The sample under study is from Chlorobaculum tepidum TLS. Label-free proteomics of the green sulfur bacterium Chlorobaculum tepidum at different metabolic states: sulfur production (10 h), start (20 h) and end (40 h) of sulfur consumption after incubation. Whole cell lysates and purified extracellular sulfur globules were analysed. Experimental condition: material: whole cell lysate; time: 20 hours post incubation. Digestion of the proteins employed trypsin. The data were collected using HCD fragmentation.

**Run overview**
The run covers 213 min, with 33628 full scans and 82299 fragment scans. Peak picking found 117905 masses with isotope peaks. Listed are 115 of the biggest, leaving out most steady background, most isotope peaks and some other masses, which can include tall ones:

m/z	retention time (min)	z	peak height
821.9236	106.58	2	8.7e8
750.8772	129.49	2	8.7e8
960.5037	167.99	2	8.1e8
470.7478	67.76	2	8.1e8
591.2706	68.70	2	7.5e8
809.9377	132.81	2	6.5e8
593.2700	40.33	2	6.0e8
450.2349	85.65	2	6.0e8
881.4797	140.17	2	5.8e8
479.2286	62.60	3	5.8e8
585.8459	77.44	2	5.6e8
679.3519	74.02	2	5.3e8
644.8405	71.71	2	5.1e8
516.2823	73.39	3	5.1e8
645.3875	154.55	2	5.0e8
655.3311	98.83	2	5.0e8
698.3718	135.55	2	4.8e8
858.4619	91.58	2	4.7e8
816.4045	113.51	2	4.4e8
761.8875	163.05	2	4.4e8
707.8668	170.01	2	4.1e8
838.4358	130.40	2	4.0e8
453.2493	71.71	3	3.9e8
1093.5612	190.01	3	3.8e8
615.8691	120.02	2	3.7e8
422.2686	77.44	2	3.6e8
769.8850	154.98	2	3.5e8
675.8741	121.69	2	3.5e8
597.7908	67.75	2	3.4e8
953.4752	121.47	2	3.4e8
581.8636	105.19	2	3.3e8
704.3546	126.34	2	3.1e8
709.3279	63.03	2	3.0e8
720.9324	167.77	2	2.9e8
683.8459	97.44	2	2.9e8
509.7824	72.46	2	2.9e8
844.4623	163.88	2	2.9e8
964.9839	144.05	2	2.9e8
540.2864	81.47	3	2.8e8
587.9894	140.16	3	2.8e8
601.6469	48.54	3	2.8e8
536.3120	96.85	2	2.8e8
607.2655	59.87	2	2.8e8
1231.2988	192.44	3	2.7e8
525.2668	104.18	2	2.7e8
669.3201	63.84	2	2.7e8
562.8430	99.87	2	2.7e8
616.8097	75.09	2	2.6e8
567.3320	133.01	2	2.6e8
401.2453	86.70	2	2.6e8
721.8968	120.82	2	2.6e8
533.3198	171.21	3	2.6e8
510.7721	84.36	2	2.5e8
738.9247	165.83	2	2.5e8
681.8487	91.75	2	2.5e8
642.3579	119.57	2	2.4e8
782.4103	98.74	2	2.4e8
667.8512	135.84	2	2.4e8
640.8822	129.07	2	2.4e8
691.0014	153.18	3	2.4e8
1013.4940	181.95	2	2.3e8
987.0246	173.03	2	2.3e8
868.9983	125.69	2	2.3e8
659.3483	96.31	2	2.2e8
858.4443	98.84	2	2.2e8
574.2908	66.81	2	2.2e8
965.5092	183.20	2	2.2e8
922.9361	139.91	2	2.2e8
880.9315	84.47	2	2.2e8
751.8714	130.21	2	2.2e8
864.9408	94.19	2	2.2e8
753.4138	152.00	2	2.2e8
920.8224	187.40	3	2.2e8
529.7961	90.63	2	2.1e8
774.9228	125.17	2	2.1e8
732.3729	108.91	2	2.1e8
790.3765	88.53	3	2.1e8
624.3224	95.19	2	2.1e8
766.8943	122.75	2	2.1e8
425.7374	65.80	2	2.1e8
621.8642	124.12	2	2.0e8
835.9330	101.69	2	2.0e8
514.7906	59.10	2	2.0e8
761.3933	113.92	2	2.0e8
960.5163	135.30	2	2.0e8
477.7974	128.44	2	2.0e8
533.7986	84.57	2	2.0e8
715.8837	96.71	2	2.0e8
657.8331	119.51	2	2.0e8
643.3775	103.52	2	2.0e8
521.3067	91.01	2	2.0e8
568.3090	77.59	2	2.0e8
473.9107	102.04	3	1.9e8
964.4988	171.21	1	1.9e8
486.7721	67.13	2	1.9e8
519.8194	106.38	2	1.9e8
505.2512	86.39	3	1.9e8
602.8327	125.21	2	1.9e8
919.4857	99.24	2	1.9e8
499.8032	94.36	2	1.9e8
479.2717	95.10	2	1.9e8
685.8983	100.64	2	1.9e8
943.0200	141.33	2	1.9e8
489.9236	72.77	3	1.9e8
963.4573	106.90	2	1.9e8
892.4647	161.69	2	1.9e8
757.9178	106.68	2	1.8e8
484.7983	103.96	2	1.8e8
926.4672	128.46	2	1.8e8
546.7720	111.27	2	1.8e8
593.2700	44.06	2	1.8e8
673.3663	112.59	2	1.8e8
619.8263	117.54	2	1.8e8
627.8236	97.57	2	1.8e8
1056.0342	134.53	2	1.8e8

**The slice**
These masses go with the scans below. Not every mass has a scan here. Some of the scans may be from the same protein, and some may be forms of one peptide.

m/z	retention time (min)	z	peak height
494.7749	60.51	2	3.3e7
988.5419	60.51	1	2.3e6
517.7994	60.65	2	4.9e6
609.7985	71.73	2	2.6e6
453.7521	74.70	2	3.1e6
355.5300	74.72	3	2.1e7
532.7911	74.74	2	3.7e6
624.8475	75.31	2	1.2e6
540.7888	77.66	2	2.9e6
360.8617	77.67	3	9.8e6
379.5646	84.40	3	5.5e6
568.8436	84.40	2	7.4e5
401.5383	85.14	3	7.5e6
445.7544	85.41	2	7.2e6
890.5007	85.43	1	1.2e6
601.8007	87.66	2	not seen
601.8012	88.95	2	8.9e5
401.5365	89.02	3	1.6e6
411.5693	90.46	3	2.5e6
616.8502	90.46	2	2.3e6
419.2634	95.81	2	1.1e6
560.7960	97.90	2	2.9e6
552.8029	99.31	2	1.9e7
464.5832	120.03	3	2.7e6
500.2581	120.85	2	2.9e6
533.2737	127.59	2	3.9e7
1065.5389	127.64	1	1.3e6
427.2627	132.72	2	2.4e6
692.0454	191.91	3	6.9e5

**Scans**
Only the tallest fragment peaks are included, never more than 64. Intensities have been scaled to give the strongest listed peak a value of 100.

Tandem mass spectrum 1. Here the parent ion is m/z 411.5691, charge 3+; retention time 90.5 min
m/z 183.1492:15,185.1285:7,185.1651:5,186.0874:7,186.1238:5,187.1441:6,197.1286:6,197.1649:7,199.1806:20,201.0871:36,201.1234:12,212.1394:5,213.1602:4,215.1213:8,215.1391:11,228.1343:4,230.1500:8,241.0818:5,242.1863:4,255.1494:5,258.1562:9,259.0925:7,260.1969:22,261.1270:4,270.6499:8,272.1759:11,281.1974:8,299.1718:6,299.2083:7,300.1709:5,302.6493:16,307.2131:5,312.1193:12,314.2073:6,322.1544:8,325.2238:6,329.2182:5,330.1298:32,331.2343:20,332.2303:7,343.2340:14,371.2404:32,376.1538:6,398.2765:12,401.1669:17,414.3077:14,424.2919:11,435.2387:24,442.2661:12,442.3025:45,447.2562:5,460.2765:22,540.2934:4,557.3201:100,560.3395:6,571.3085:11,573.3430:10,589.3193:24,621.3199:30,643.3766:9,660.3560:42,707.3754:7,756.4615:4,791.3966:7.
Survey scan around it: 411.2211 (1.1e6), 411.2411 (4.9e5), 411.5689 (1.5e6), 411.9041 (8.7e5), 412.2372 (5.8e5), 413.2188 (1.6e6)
Best match: KTLVMAEEALK (very strong)
Assignments: {"212.1394": "b2-H2O", "230.1500": "b2", "242.1863": "y2-H2O", "260.1969": "y2", "312.1193": "internal-AEE-H2O", "314.2073": "y3-NH3", "325.2238": "b3-H2O", "330.1298": "internal-AEE", "331.2343": "y3", "343.2340": "b3", "401.1669": "internal-AEEA", "414.3077": "a4", "424.2919": "b4-H2O", "442.2661": "y4-H2O", "442.3025": "b4", "460.2765": "y4", "571.3085": "y5-H2O", "573.3430": "b5", "589.3193": "y5", "660.3560": "y6", "791.3966": "y7"}
Probable co-eluting peptide: LINAIM[Oxidation]LDGKK, charge 3, m/z 411.24; its peaks: y3 332.2303, y4 447.2562, y5 560.3395, y6 707.3754

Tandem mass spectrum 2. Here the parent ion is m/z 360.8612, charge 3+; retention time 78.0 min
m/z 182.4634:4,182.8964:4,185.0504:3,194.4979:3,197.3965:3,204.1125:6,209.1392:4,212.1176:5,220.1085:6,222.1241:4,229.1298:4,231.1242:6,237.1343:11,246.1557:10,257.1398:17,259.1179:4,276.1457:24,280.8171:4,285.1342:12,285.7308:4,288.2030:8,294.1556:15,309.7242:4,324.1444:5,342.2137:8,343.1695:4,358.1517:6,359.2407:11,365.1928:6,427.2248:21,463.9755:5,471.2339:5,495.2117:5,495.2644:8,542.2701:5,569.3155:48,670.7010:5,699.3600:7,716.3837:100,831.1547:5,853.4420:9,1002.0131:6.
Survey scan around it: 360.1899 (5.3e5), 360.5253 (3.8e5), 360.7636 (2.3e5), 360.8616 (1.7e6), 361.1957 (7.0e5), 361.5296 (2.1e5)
Best match: AGVHFGH[Oxidation]LAR (moderate)
Assignments: {"209.1392": "internal-VH-CO", "229.1298": "y2-NH3", "237.1343": "internal-VH", "246.1557": "y2", "257.1398": "internal-HF-CO", "285.1342": "internal-HF", "294.1556": "internal-GVH", "342.2137": "y3-NH3", "358.1517": "internal-FGH[Oxidation]", "359.2407": "y3", "365.1928": "b4", "427.2248": "y7^2+", "471.2339": "internal-FGH[Oxidation]L", "495.2117": "internal-HFGH[Oxidation]", "495.2644": "y4-NH3", "569.3155": "y5", "699.3600": "y6-NH3", "716.3837": "y6", "853.4420": "y7"}

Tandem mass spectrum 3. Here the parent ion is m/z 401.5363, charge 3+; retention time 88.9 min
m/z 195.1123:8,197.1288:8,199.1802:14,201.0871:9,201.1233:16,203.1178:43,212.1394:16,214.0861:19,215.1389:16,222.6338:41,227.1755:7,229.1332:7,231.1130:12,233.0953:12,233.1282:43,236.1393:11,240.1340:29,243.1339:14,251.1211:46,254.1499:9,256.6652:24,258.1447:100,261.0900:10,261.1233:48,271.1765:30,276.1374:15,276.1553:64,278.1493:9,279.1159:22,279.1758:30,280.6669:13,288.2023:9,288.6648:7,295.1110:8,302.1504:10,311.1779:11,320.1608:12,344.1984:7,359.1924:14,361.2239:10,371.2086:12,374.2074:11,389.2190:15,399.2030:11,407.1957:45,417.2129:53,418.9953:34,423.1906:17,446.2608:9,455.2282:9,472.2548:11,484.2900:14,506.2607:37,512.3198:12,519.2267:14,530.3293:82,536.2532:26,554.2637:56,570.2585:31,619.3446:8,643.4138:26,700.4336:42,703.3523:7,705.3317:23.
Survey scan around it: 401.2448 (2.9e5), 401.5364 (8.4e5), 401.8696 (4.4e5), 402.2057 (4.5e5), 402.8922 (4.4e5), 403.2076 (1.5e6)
Best match: M[Oxidation]KPYIFMEK (very strong)
Assignments: {"212.1394": "b2-CH4SO", "258.1447": "y2-H2O", "276.1374": "b2", "276.1553": "y2", "374.2074": "internal-PYI", "389.2190": "internal-KPY", "407.1957": "y3", "472.2548": "b4-CH4SO", "519.2267": "b4-NH3", "536.2532": "b4", "554.2637": "y4"}

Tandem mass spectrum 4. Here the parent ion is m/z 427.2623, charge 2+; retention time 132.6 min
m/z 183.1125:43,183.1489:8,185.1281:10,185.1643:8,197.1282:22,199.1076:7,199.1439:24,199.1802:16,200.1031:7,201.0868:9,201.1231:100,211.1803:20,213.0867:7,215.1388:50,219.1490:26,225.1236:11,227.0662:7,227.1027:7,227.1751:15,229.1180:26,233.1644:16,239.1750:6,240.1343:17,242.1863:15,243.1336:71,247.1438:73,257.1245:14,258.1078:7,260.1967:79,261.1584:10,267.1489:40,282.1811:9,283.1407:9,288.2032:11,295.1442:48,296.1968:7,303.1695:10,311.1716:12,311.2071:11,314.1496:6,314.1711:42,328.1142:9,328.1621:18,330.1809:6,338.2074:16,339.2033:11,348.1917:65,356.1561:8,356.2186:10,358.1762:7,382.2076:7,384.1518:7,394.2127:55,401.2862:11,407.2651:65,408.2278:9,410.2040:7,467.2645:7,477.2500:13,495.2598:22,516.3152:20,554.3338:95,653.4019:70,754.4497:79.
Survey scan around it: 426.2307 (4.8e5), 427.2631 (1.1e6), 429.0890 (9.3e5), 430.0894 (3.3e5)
Best match: VTVFFLK (very strong)
Assignments: {"183.1125": "b2-H2O", "201.1231": "b2", "242.1863": "y2-H2O", "260.1967": "y2", "282.1811": "b3-H2O", "330.1809": "internal-TVF-H2O", "348.1917": "internal-TVF", "394.2127": "internal-VFF", "407.2651": "y3", "408.2278": "internal-FFL", "495.2598": "internal-TVFF", "554.3338": "y4", "653.4019": "y5", "754.4497": "y6"}

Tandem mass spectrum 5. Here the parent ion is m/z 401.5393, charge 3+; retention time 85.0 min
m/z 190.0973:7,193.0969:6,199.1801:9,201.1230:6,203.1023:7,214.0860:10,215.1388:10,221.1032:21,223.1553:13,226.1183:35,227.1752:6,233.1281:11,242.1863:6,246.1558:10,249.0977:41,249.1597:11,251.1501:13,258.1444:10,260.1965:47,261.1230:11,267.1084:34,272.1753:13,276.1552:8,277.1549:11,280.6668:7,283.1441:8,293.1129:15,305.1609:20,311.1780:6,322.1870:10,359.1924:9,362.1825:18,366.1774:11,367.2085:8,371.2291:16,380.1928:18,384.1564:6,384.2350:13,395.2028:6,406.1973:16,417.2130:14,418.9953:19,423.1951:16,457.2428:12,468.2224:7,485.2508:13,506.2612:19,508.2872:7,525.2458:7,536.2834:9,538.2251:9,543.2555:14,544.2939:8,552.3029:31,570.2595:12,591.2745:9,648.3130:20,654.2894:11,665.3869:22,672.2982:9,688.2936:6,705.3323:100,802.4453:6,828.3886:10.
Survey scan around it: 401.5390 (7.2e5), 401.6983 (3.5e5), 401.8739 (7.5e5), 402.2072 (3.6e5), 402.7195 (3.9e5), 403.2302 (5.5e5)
Best match: MKPYIFM[Oxidation]EK (strong)
Assignments: {"258.1444": "y2-H2O", "276.1552": "y2", "359.1924": "y3-CH4SO", "423.1951": "y3", "506.2612": "y4-CH4SO", "536.2834": "y8^2+", "570.2595": "y4", "828.3886": "y6-H2O"}

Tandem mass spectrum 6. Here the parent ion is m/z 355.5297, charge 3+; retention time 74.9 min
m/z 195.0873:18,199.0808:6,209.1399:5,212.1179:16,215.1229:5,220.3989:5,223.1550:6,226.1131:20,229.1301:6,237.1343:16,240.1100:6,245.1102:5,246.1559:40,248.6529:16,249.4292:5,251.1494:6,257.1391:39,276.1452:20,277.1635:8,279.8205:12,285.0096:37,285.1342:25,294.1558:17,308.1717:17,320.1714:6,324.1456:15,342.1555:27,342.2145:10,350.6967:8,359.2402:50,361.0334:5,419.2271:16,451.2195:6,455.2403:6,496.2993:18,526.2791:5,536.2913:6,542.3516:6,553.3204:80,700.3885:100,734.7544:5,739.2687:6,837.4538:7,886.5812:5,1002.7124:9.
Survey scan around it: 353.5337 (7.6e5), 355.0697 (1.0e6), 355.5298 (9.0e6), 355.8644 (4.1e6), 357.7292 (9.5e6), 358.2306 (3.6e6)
Best match: AGVHFGHLAR (very strong)
Assignments: {"195.0873": "internal-GH", "209.1399": "internal-VH-CO", "223.1550": "internal-HL-CO", "229.1301": "y2-NH3", "237.1343": "internal-VH", "246.1559": "y2", "248.6529": "y4^2+", "251.1494": "internal-HL", "257.1391": "internal-HF-CO", "277.1635": "y5^2+", "279.8205": "y7^3+", "285.1342": "internal-HF", "294.1558": "internal-GVH", "308.1717": "internal-GHL", "342.1555": "internal-HFG", "342.2145": "y3-NH3", "350.6967": "y6^2+", "359.2402": "y3", "419.2271": "y7^2+", "455.2403": "internal-FGHL", "496.2993": "y4", "536.2913": "y5-NH3", "553.3204": "y5", "700.3885": "y6", "837.4538": "y7"}

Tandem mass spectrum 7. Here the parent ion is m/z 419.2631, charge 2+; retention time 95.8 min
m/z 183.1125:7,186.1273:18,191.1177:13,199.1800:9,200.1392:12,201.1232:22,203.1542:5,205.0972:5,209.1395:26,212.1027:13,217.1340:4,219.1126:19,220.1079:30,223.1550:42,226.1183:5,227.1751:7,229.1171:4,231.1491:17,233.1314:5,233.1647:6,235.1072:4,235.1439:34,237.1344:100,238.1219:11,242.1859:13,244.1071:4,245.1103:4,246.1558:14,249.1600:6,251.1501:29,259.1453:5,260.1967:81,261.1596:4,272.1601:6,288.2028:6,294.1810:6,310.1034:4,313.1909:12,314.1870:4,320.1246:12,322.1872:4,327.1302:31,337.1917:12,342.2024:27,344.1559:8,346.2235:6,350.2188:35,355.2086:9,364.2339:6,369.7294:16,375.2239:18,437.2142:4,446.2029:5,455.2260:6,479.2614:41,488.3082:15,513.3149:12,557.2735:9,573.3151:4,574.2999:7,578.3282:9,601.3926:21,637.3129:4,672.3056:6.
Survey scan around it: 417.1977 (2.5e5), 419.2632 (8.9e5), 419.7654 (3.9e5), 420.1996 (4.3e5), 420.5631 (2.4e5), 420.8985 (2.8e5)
Best match: VHIIDLK (strong)
Assignments: {"209.1395": "a2", "237.1344": "b2", "242.1859": "y2-H2O", "260.1967": "y2", "342.2024": "internal-IID", "350.2188": "b3", "364.2339": "internal-HII", "369.7294": "y6^2+", "375.2239": "y3", "479.2614": "internal-HIID", "488.3082": "y4", "578.3282": "b5", "601.3926": "y5"}

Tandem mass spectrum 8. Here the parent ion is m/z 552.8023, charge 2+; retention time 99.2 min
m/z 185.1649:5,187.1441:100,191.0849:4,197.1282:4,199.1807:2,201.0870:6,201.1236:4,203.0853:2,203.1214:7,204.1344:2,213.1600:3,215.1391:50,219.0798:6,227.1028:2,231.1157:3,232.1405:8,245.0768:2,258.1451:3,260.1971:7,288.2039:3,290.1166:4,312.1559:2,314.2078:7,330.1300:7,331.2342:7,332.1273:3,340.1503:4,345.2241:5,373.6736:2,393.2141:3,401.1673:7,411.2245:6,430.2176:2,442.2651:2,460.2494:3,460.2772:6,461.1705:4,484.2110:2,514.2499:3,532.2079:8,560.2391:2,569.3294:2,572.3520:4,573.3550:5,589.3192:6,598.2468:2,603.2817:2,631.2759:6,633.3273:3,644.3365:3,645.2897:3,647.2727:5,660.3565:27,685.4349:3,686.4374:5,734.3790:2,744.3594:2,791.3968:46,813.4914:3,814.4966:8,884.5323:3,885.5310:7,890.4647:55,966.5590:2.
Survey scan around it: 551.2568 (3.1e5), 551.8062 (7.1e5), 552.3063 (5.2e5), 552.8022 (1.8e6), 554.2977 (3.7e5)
Compared with scan 1, the neutral mass is about 128.10 Da lighter. The peaks in common include that scan's y2, y3, y4, y5, y6 and y7. Moved by the same mass: that scan's b3 to 215.1391 (b2 here), b4 to 314.2078 (b3 here).
Best match: TLVMAEEALK (very strong)
Assignments: {"185.1649": "internal-LV-CO", "187.1441": "a2", "197.1282": "b2-H2O", "201.0870": "internal-AE", "203.0853": "internal-MA", "203.1214": "internal-VM-CO", "213.1600": "internal-LV", "215.1391": "b2", "231.1157": "internal-VM", "260.1971": "y2", "314.2078": "b3", "330.1300": "internal-AEE", "331.2342": "y3", "332.1273": "internal-MAE", "401.1673": "internal-AEEA", "442.2651": "y4-H2O", "460.2772": "y4", "461.1705": "internal-MAEE", "589.3192": "y5", "660.3565": "y6", "791.3968": "y7", "890.4647": "y8"}
Probable co-eluting peptide: M[Oxidation]AAQIANVLR, charge 2, m/z 551.81; its peaks: b2 219.0798, y2 288.2039, b3 290.1166, y5 572.3520, y6 685.4349, y7 813.4914, y8 884.5323

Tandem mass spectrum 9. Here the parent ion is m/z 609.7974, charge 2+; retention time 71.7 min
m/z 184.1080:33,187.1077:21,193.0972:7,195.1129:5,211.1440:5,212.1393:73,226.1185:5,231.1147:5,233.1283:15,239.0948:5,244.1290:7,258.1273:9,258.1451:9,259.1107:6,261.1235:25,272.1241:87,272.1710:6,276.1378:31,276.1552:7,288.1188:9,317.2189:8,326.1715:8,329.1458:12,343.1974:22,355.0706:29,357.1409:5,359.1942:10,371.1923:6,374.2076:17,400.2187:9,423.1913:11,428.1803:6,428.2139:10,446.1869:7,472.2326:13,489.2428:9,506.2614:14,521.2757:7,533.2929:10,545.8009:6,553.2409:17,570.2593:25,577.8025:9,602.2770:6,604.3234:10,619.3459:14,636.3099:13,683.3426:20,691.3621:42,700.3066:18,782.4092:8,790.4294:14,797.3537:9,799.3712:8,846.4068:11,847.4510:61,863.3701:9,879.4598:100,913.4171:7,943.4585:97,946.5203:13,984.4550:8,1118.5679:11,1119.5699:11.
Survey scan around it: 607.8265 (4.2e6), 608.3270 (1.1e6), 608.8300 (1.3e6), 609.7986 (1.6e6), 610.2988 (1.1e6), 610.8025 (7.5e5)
Relative to scan 5, the neutral mass is about 15.98 Da heavier. Recurring here: scan 5's y2, y3 and y4.
Best match: M[Oxidation]KPYIFM[Oxidation]EK (very strong)
Assignments: {"212.1393": "b2-CH4SO", "258.1273": "b2-H2O", "258.1451": "y2-H2O", "259.1107": "b2-NH3", "276.1378": "b2", "276.1552": "y2", "359.1942": "y3-CH4SO", "374.2076": "internal-PYI", "423.1913": "y3", "506.2614": "y4-CH4SO", "521.2757": "internal-PYIF", "570.2593": "y4", "577.8025": "parent-CH4SO^2+", "619.3459": "y5-CH4SO", "683.3426": "y5", "782.4092": "y6-CH4SO", "797.3537": "internal-PYIFM[Oxidation]E", "846.4068": "y6", "879.4598": "y7-CH4SO"}

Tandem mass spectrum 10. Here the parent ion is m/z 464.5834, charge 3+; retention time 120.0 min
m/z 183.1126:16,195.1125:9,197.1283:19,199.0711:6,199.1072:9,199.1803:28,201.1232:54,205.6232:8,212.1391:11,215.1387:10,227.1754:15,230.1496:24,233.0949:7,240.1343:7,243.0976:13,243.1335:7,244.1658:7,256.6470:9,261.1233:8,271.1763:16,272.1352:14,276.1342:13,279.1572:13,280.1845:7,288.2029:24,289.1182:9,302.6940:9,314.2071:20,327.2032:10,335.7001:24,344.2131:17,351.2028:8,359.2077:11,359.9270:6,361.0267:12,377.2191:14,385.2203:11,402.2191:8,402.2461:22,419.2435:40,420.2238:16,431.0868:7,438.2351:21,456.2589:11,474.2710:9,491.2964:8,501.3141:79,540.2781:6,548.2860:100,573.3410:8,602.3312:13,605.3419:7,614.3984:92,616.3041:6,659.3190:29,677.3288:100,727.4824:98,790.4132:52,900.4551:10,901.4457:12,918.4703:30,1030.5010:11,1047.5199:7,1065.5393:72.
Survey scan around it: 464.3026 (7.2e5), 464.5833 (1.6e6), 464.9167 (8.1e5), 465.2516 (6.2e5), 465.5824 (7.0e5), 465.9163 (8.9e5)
Best match: PTKFQLEEMLR (very strong)
Assignments: {"199.1072": "b2", "212.1391": "internal-TK-H2O", "215.1387": "internal-LE-CO", "230.1496": "internal-TK", "243.1335": "internal-LE", "271.1763": "y2-NH3", "276.1342": "internal-FQ", "288.2029": "y2", "327.2032": "b3", "359.2077": "internal-TKF-H2O", "377.2191": "internal-TKF", "402.2191": "y3-NH3", "419.2435": "y3", "456.2589": "b4-H2O", "474.2710": "b4", "548.2860": "y4", "602.3312": "b5", "659.3190": "y5-H2O", "677.3288": "y5", "790.4132": "y6", "900.4551": "y7-H2O", "901.4457": "y7-NH3", "918.4703": "y7", "1047.5199": "y8-H2O", "1065.5393": "y8"}
Probable co-eluting peptide: SIILVLNR, charge 2, m/z 464.30; its peaks: b2 201.1232, b3 314.2071, y3 402.2461, y4 501.3141, y5 614.3984, y6 727.4824

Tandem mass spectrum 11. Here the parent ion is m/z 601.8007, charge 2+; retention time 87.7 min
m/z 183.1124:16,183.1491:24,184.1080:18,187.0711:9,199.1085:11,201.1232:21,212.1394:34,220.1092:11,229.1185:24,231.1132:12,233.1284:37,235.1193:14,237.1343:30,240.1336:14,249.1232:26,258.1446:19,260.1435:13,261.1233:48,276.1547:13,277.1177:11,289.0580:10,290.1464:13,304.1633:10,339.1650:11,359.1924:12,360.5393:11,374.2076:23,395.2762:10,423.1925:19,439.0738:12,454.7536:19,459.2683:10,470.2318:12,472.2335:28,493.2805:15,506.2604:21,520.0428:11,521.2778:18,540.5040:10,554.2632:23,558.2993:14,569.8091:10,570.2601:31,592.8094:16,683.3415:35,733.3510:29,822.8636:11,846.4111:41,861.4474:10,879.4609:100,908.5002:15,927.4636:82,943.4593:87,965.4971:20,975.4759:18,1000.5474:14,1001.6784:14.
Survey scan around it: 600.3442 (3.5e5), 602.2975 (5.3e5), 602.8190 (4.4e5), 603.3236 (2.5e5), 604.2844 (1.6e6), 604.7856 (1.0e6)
The same neutral mass as scan 5, in a different charge state, but 3 min later. The peaks in common include scan 5's y2, y3 and y4.
Best match: MKPYIFM[Oxidation]EK (very strong)
Assignments: {"258.1446": "y2-H2O", "260.1435": "b2", "276.1547": "y2", "277.1177": "y4-NH3^2+", "359.1924": "y3-CH4SO", "374.2076": "internal-PYI", "423.1925": "y3", "472.2335": "y7^2+", "506.2604": "y4-CH4SO", "521.2778": "internal-PYIF", "570.2601": "y4", "683.3415": "y5", "846.4111": "y6", "879.4609": "y7-CH4SO", "927.4636": "b7", "943.4593": "y7"}

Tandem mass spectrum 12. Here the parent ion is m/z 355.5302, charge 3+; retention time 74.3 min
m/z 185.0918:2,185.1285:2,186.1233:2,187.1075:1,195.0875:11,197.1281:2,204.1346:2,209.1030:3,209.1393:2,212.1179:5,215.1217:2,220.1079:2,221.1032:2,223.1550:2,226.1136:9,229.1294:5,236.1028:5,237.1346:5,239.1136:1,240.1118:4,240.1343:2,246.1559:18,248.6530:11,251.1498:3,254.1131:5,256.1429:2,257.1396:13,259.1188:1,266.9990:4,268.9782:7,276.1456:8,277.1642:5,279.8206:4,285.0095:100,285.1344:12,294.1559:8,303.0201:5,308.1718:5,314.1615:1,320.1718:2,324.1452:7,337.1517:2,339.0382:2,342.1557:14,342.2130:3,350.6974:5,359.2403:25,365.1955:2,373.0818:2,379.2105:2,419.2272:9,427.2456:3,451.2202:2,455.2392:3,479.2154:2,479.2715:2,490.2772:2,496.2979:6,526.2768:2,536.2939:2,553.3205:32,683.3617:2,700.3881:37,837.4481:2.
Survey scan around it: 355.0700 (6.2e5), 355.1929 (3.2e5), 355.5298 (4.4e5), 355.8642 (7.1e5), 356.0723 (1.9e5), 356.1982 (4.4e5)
The same precursor as scan 6. Shared peaks include scan 6's y4^2+, y5, y5^2+, y6, y6^2+, y7, y7^2+ and y7^3+.
Best match: AGVHFGHLAR (very strong)
Assignments: {"229.1294": "y2-NH3", "246.1559": "y2", "248.6530": "y4^2+", "277.1642": "y5^2+", "279.8206": "y7^3+", "294.1559": "internal-GVH", "308.1718": "internal-GHL", "342.1557": "internal-HFG", "342.2130": "y3-NH3", "350.6974": "y6^2+", "359.2403": "y3", "365.1955": "b4", "379.2105": "internal-GHLA", "419.2272": "y7^2+", "455.2392": "internal-FGHL", "479.2154": "internal-HFGH", "479.2715": "y4-NH3", "496.2979": "y4", "536.2939": "y5-NH3", "553.3205": "y5", "683.3617": "y6-NH3", "700.3881": "y6", "837.4481": "y7"}

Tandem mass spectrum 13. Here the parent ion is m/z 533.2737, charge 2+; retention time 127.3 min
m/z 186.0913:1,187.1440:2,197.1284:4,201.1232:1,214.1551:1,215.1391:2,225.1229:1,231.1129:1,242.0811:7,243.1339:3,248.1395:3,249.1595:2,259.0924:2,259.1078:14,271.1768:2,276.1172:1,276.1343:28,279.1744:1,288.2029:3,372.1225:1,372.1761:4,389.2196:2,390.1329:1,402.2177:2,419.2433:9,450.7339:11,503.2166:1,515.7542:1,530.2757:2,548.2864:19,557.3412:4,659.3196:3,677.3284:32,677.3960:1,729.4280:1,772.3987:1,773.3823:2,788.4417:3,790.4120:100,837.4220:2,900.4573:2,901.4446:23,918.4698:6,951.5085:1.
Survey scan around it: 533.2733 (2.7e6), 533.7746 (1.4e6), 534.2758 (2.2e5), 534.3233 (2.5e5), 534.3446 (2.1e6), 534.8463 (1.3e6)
Compared with scan 10, this peptide measures about 326.20 Da lighter. Shared peaks include that scan's y2, y3, y4, y5, y6 and y7. Moved by the same mass: that scan's b5 to 276.1343 (b2 here).
Best match: FQLEEMLR (very strong)
Assignments: {"215.1391": "internal-LE-CO", "225.1229": "internal-LE-H2O", "243.1339": "internal-LE", "248.1395": "a2", "259.0924": "internal-EE", "259.1078": "b2-NH3", "271.1768": "y2-NH3", "276.1343": "b2", "288.2029": "y2", "372.1225": "internal-EEM-H2O", "372.1761": "internal-LEE", "389.2196": "b3", "390.1329": "internal-EEM", "402.2177": "y3-NH3", "419.2433": "y3", "450.7339": "y7-H2O^2+", "503.2166": "internal-LEEM", "530.2757": "y4-H2O", "548.2864": "y4", "659.3196": "y5-H2O", "677.3284": "y5", "772.3987": "y6-H2O", "773.3823": "y6-NH3", "790.4120": "y6", "900.4573": "y7-H2O", "901.4446": "y7-NH3", "918.4698": "y7"}

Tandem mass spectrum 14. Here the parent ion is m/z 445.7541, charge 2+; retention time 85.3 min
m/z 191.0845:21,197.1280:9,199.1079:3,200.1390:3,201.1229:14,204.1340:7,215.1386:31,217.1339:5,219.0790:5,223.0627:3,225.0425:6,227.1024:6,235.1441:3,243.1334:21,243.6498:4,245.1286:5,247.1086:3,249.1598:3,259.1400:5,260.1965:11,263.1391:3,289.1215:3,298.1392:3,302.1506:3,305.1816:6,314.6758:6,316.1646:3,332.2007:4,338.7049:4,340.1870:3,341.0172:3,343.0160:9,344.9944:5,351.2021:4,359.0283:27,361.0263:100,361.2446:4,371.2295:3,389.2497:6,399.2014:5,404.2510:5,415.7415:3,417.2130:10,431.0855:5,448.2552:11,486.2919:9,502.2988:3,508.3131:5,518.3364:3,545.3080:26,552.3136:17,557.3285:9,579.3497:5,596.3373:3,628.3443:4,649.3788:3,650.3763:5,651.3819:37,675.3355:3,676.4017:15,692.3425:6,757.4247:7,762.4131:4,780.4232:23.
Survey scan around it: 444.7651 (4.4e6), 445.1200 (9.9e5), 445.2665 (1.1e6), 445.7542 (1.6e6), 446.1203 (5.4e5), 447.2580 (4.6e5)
Best match: EIMLVGTK (strong)
Assignments: {"215.1386": "a2", "243.1334": "b2", "305.1816": "y3", "404.2510": "y4"}

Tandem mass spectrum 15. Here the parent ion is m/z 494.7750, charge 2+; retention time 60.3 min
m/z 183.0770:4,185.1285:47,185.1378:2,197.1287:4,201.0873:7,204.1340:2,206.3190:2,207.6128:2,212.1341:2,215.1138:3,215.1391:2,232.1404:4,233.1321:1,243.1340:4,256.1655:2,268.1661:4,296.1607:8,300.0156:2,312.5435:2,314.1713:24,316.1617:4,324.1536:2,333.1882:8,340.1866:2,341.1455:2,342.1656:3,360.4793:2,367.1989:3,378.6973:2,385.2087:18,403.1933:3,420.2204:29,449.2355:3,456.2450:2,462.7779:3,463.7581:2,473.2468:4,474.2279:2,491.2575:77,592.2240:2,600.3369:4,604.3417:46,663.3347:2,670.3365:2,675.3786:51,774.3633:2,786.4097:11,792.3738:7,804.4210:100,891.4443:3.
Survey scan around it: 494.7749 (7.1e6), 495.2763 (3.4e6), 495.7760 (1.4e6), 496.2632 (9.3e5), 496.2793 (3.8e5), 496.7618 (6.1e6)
Best match: AIEAIASTGR (very strong)
Assignments: {"183.0770": "internal-EA-H2O", "185.1285": "b2", "201.0873": "internal-EA", "215.1138": "y2-NH3", "215.1391": "internal-IE-CO", "232.1404": "y2", "243.1340": "internal-IE", "256.1655": "internal-AIA", "296.1607": "b3-H2O", "314.1713": "b3", "316.1617": "y3-NH3", "333.1882": "y3", "367.1989": "b4-H2O", "385.2087": "b4", "403.1933": "y4-NH3", "420.2204": "y4", "473.2468": "y5-H2O", "474.2279": "y5-NH3", "491.2575": "y5", "604.3417": "y6", "675.3786": "y7", "786.4097": "y8-H2O", "804.4210": "y8"}

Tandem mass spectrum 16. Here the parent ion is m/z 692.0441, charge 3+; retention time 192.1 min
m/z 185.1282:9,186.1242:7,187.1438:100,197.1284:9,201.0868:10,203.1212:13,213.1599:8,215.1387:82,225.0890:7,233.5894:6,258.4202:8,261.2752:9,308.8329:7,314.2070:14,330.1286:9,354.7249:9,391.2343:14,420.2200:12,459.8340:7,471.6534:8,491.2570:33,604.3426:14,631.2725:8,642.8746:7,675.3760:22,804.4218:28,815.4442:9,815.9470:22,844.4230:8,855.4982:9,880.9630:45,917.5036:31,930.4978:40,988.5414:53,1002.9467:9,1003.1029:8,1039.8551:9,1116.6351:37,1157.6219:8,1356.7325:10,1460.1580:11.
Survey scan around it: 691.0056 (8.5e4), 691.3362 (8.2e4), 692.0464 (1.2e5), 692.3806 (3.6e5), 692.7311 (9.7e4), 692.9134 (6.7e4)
Against scan 15, the neutral mass is about 1085.58 Da heavier. Shared peaks include scan 15's y4, y5, y6, y7 and y8.
Best match: TLVMAEEALKAIEAIASTGR (very strong)
Assignments: {"185.1282": "internal-AL", "187.1438": "a2", "197.1284": "b2-H2O", "201.0868": "internal-AE", "213.1599": "internal-LV", "215.1387": "b2", "314.2070": "b3", "330.1286": "internal-AEE", "420.2200": "y4", "491.2570": "y5", "604.3426": "y6", "675.3760": "y7", "804.4218": "y8", "815.4442": "y16^2+", "880.9630": "y17^2+", "917.5036": "y9", "930.4978": "y18^2+", "988.5414": "y10", "1116.6351": "y11", "1157.6219": "b11"}

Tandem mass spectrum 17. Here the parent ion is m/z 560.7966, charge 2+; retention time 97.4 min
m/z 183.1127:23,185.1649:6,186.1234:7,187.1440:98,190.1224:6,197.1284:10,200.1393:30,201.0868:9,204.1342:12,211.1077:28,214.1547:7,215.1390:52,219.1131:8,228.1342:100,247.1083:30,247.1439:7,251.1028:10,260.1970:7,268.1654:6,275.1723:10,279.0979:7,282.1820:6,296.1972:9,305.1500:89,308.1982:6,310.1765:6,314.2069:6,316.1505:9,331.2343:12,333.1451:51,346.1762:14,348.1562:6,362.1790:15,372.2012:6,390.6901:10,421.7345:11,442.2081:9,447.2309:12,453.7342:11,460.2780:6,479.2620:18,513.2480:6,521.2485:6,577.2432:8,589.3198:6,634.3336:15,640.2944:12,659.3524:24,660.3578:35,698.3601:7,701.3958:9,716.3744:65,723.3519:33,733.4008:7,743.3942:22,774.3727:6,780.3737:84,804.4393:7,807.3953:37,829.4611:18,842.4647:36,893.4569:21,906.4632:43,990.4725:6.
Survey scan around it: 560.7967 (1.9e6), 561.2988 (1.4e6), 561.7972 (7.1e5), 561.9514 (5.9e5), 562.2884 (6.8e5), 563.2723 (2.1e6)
Against scan 8, this peptide measures about 15.99 Da heavier. Recurring here: scan 8's b2, b3, y2, y3, y4, y5 and y6. Moved by the same mass: scan 8's y7 to 807.3953, y8 to 906.4632.
Best match: TLVM[Oxidation]AEEALK (strong)
Assignments: {"187.1440": "a2", "197.1284": "b2-H2O", "215.1390": "b2", "260.1970": "y2", "296.1972": "b3-H2O", "314.2069": "b3", "331.2343": "y3", "421.7345": "y8-CH4SO^2+", "453.7342": "y8^2+", "460.2780": "y4", "589.3198": "y5", "660.3578": "y6", "743.3942": "y7-CH4SO", "807.3953": "y7", "842.4647": "y8-CH4SO", "906.4632": "y8"}
Probable co-eluting peptide: LNIGPM[Oxidation]GFAGK, charge 2, m/z 560.80; its peaks: y2 204.1342, b2 228.1342, y3 275.1723, y5 479.2620, y7 723.3519, y8 780.3737, y9 893.4569

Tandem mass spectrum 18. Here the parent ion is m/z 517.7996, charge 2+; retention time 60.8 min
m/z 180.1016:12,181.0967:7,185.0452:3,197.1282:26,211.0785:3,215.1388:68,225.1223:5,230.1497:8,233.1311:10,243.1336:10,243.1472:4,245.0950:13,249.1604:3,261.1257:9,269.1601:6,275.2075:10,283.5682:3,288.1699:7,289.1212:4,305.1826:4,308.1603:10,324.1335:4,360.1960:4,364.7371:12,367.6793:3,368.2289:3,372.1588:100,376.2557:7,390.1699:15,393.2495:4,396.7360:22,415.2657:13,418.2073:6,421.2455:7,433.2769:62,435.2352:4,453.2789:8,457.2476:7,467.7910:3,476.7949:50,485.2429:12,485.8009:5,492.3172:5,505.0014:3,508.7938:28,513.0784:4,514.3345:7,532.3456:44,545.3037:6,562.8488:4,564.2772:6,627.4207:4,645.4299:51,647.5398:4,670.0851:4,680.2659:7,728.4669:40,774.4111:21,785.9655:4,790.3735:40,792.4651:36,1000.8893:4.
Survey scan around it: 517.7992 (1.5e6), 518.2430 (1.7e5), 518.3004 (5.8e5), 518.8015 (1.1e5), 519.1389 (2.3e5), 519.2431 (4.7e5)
Best match: EIM[Oxidation]LVGTKK (very strong)
Assignments: {"215.1388": "a2", "225.1223": "b2-H2O", "230.1497": "internal-TK", "233.1311": "internal-IM[Oxidation]-CO", "243.1336": "b2", "261.1257": "internal-IM[Oxidation]", "275.2075": "y2", "360.1960": "internal-M[Oxidation]LV", "364.7371": "y7-CH4SO^2+", "372.1588": "b3-H2O", "376.2557": "y3", "390.1699": "b3", "396.7360": "y7^2+", "415.2657": "y4-H2O", "433.2769": "y4", "453.2789": "y8^2+", "485.2429": "b4-H2O", "485.8009": "parent-CH4SO^2+", "508.7938": "parent-H2O^2+", "514.3345": "y5-H2O", "532.3456": "y5", "627.4207": "y6-H2O", "645.4299": "y6", "728.4669": "y7-CH4SO", "792.4651": "y7"}

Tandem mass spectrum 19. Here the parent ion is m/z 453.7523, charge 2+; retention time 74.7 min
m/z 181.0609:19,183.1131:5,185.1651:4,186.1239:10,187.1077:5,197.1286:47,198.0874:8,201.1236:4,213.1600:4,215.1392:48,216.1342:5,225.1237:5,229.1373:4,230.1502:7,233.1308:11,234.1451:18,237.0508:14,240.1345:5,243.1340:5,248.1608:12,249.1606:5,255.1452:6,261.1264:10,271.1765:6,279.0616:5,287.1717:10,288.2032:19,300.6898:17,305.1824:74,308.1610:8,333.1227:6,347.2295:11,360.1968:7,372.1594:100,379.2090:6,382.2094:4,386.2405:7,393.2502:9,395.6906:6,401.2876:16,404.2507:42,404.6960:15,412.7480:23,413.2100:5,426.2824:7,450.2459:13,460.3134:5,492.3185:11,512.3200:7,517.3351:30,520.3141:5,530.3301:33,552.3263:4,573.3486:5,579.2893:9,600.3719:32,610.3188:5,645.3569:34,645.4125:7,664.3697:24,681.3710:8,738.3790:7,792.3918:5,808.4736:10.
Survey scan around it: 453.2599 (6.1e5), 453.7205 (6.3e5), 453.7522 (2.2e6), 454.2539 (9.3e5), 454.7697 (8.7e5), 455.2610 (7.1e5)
Compared with scan 14, the neutral mass is about 16.00 Da heavier. Shared peaks include that scan's b2, y3 and y4.
Best match: EIM[Oxidation]LVGTK (very strong)
Assignments: {"215.1392": "a2", "225.1237": "b2-H2O", "230.1502": "y2-H2O", "243.1340": "b2", "248.1608": "y2", "287.1717": "y3-H2O", "305.1824": "y3", "360.1968": "internal-M[Oxidation]LV", "372.1594": "b3-H2O", "386.2405": "y4-H2O", "404.2507": "y4", "517.3351": "y5", "600.3719": "y6-CH4SO", "664.3697": "y6"}
Probable co-eluting peptide: NM[Oxidation]DEILR, charge 2, m/z 453.72; its peaks: y2 288.2032, y3 401.2876, y4 530.3301, y5 645.3569, y6 792.3918

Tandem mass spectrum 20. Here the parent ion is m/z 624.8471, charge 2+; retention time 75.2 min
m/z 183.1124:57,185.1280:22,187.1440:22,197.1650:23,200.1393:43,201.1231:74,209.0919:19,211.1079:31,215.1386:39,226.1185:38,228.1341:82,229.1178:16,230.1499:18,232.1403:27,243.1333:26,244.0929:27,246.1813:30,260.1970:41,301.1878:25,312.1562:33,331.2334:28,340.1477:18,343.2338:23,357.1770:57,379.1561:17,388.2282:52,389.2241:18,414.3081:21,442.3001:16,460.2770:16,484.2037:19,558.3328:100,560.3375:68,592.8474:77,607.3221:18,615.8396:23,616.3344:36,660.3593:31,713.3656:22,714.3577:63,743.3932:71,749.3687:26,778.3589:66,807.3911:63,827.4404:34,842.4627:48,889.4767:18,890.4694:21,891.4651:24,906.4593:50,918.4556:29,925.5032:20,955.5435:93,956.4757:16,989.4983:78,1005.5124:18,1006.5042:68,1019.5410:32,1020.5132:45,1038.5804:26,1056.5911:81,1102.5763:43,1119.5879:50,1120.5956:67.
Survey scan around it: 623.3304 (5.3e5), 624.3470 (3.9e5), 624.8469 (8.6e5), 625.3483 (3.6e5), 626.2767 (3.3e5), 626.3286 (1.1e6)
Against scan 1, this peptide measures about 15.99 Da heavier. The peaks in common include that scan's b2, b3, b4, y2, y3, y4 and y6. Shifted by that mass: scan 1's y7 to 807.3911.
Best match: KTLVM[Oxidation]AEEALK (very strong)
Assignments: {"230.1499": "b2", "260.1970": "y2", "331.2334": "y3", "343.2338": "b3", "414.3081": "a4", "442.3001": "b4", "460.2770": "y4", "592.8474": "parent-CH4SO^2+", "615.8396": "parent-H2O^2+", "616.3344": "parent-NH3^2+", "660.3593": "y6", "743.3932": "y7-CH4SO", "807.3911": "y7", "842.4627": "y8-CH4SO", "890.4694": "a8", "906.4593": "y8", "918.4556": "b8", "925.5032": "b9-CH4SO", "955.5435": "y9-CH4SO", "989.4983": "b9", "1019.5410": "y9", "1038.5804": "b10-CH4SO", "1056.5911": "y10-CH4SO", "1102.5763": "b10", "1120.5956": "y10"}

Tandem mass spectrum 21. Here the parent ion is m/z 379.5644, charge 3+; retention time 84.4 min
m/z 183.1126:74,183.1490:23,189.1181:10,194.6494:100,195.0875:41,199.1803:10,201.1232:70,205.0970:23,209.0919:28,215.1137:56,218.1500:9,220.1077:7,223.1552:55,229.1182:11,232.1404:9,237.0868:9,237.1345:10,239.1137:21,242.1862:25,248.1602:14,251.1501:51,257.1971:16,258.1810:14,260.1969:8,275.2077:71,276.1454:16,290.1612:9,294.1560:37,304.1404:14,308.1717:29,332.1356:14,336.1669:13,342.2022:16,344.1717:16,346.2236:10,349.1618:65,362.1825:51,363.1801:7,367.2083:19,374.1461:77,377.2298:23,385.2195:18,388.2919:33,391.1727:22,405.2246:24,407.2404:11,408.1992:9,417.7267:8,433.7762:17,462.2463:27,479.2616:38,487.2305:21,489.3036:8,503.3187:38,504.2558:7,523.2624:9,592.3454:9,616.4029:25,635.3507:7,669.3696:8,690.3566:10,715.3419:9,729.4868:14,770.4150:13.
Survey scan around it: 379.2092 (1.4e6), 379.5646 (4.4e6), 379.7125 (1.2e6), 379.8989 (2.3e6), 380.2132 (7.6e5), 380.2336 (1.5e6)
Best match: NGVHIIDLKK (very strong)
Assignments: {"194.6494": "y3^2+", "257.1971": "y2-H2O", "258.1810": "y2-NH3", "275.2077": "y2", "294.1560": "internal-GVH", "342.2022": "internal-IID", "388.2919": "y3", "391.1727": "b4-NH3", "407.2404": "internal-GVHI", "408.1992": "b4", "433.7762": "y7^2+", "479.2616": "internal-HIID", "503.3187": "y4", "504.2558": "b5-NH3", "616.4029": "y5", "729.4868": "y6"}

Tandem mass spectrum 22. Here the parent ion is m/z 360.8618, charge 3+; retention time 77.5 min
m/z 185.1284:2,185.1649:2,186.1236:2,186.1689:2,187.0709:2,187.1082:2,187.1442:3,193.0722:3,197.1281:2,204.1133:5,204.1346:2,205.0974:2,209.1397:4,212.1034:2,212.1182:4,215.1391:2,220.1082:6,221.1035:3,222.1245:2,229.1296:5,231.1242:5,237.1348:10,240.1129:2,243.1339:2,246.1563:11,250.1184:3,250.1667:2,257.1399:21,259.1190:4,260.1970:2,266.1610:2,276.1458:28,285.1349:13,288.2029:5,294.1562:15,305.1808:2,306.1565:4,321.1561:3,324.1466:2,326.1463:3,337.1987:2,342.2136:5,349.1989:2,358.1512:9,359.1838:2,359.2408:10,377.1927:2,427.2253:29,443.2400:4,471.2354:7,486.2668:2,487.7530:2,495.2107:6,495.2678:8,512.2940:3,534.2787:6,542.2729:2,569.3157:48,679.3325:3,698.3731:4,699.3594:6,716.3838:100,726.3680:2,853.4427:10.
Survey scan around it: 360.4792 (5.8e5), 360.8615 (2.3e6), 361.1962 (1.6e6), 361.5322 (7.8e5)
Relative to scan 12, this peptide measures about 15.99 Da heavier. The peaks in common include that scan's y2 and y3. Shifted by that mass, divided by the ion's charge: scan 12's y4 to 512.2940, y5 to 569.3157, y6 to 716.3838, y7 to 853.4427, y7^2+ to 427.2253.
Best match: AGVHFGH[Oxidation]LAR (strong)
Assignments: {"185.1284": "internal-LA", "205.0974": "internal-FG", "209.1397": "internal-VH-CO", "229.1296": "y2-NH3", "237.1348": "internal-VH", "246.1563": "y2", "257.1399": "internal-HF-CO", "285.1349": "internal-HF", "294.1562": "internal-GVH", "342.2136": "y3-NH3", "358.1512": "internal-FGH[Oxidation]", "359.2408": "y3", "427.2253": "y7^2+", "471.2354": "internal-FGH[Oxidation]L", "495.2107": "internal-HFGH[Oxidation]", "495.2678": "y4-NH3", "512.2940": "y4", "569.3157": "y5", "699.3594": "y6-NH3", "716.3838": "y6", "853.4427": "y7"}

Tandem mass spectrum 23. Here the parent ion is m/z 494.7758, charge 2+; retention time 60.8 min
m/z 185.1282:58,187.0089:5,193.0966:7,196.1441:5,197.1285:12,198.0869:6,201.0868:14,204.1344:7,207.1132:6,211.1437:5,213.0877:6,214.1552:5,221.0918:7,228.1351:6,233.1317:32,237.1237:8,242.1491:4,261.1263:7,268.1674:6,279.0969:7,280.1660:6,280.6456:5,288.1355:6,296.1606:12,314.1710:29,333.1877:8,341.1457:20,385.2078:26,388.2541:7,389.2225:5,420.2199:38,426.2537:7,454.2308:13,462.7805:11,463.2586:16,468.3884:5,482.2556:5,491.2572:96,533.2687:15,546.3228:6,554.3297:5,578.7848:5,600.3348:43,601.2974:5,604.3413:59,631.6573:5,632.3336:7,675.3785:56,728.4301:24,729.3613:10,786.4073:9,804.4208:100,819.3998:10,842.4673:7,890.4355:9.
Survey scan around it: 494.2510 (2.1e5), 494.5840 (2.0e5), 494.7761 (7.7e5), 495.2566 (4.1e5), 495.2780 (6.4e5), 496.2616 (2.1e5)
The same precursor as scan 15. The peaks in common include scan 15's b3, b4, y3, y4, y5, y6, y7 and y8.
Best match: AIEAIASTGR (very strong)
Assignments: {"185.1282": "b2", "201.0868": "internal-EA", "237.1237": "y5-H2O^2+", "296.1606": "b3-H2O", "314.1710": "b3", "333.1877": "y3", "385.2078": "b4", "420.2199": "y4", "491.2572": "y5", "604.3413": "y6", "675.3785": "y7", "786.4073": "y8-H2O", "804.4208": "y8"}

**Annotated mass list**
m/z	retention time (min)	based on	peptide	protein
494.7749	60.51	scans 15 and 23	AIEAIASTGR	rpsB
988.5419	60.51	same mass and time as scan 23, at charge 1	AIEAIASTGR	rpsB
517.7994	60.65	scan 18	EIM[Oxidation]LVGTKK	rpsB
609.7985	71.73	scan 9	M[Oxidation]KPYIFM[Oxidation]EK	rpsB
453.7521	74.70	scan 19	EIM[Oxidation]LVGTK	rpsB
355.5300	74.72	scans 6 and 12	AGVHFGHLAR	rpsB
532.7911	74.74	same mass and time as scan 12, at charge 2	AGVHFGHLAR	rpsB
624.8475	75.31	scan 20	KTLVM[Oxidation]AEEALK	rpsB
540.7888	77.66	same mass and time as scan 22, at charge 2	AGVHFGH[Oxidation]LAR	rpsB
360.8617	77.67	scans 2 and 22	AGVHFGH[Oxidation]LAR	rpsB
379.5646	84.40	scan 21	NGVHIIDLKK	rpsB
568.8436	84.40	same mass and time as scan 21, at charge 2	NGVHIIDLKK	rpsB
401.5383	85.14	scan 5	MKPYIFM[Oxidation]EK	rpsB
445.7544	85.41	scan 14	EIMLVGTK	rpsB
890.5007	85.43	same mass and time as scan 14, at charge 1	EIMLVGTK	rpsB
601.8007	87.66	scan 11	MKPYIFM[Oxidation]EK	rpsB
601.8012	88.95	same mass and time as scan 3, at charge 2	M[Oxidation]KPYIFMEK	rpsB
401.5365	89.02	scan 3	M[Oxidation]KPYIFMEK	rpsB
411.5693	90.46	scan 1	KTLVMAEEALK	rpsB
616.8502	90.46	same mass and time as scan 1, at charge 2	KTLVMAEEALK	rpsB
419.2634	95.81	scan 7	VHIIDLK	rpsB
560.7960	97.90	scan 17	TLVM[Oxidation]AEEALK	rpsB
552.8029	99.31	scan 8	TLVMAEEALK	rpsB
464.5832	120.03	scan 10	PTKFQLEEMLR	rpsB
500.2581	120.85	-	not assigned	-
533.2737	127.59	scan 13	FQLEEMLR	rpsB
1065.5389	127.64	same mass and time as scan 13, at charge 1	FQLEEMLR	rpsB
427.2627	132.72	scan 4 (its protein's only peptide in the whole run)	VTVFFLK	DUF4199 domain-containing protein (Q8KBD9) (rests on one peptide)
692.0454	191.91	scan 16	TLVMAEEALKAIEAIASTGR	rpsB

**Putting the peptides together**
- Scans 1, 3, 5, 6, 7, 8, 9, 10, 11, 12, 13, 14, 15, 16, 17, 18, 19, 20, 21, 22 and 23: 12 peptides of Small ribosomal subunit protein uS2 (rpsB, Q8KBK6). These scans cover residues 2-22 and 28-75 of its 249 residues. Scan 2 may belong here too.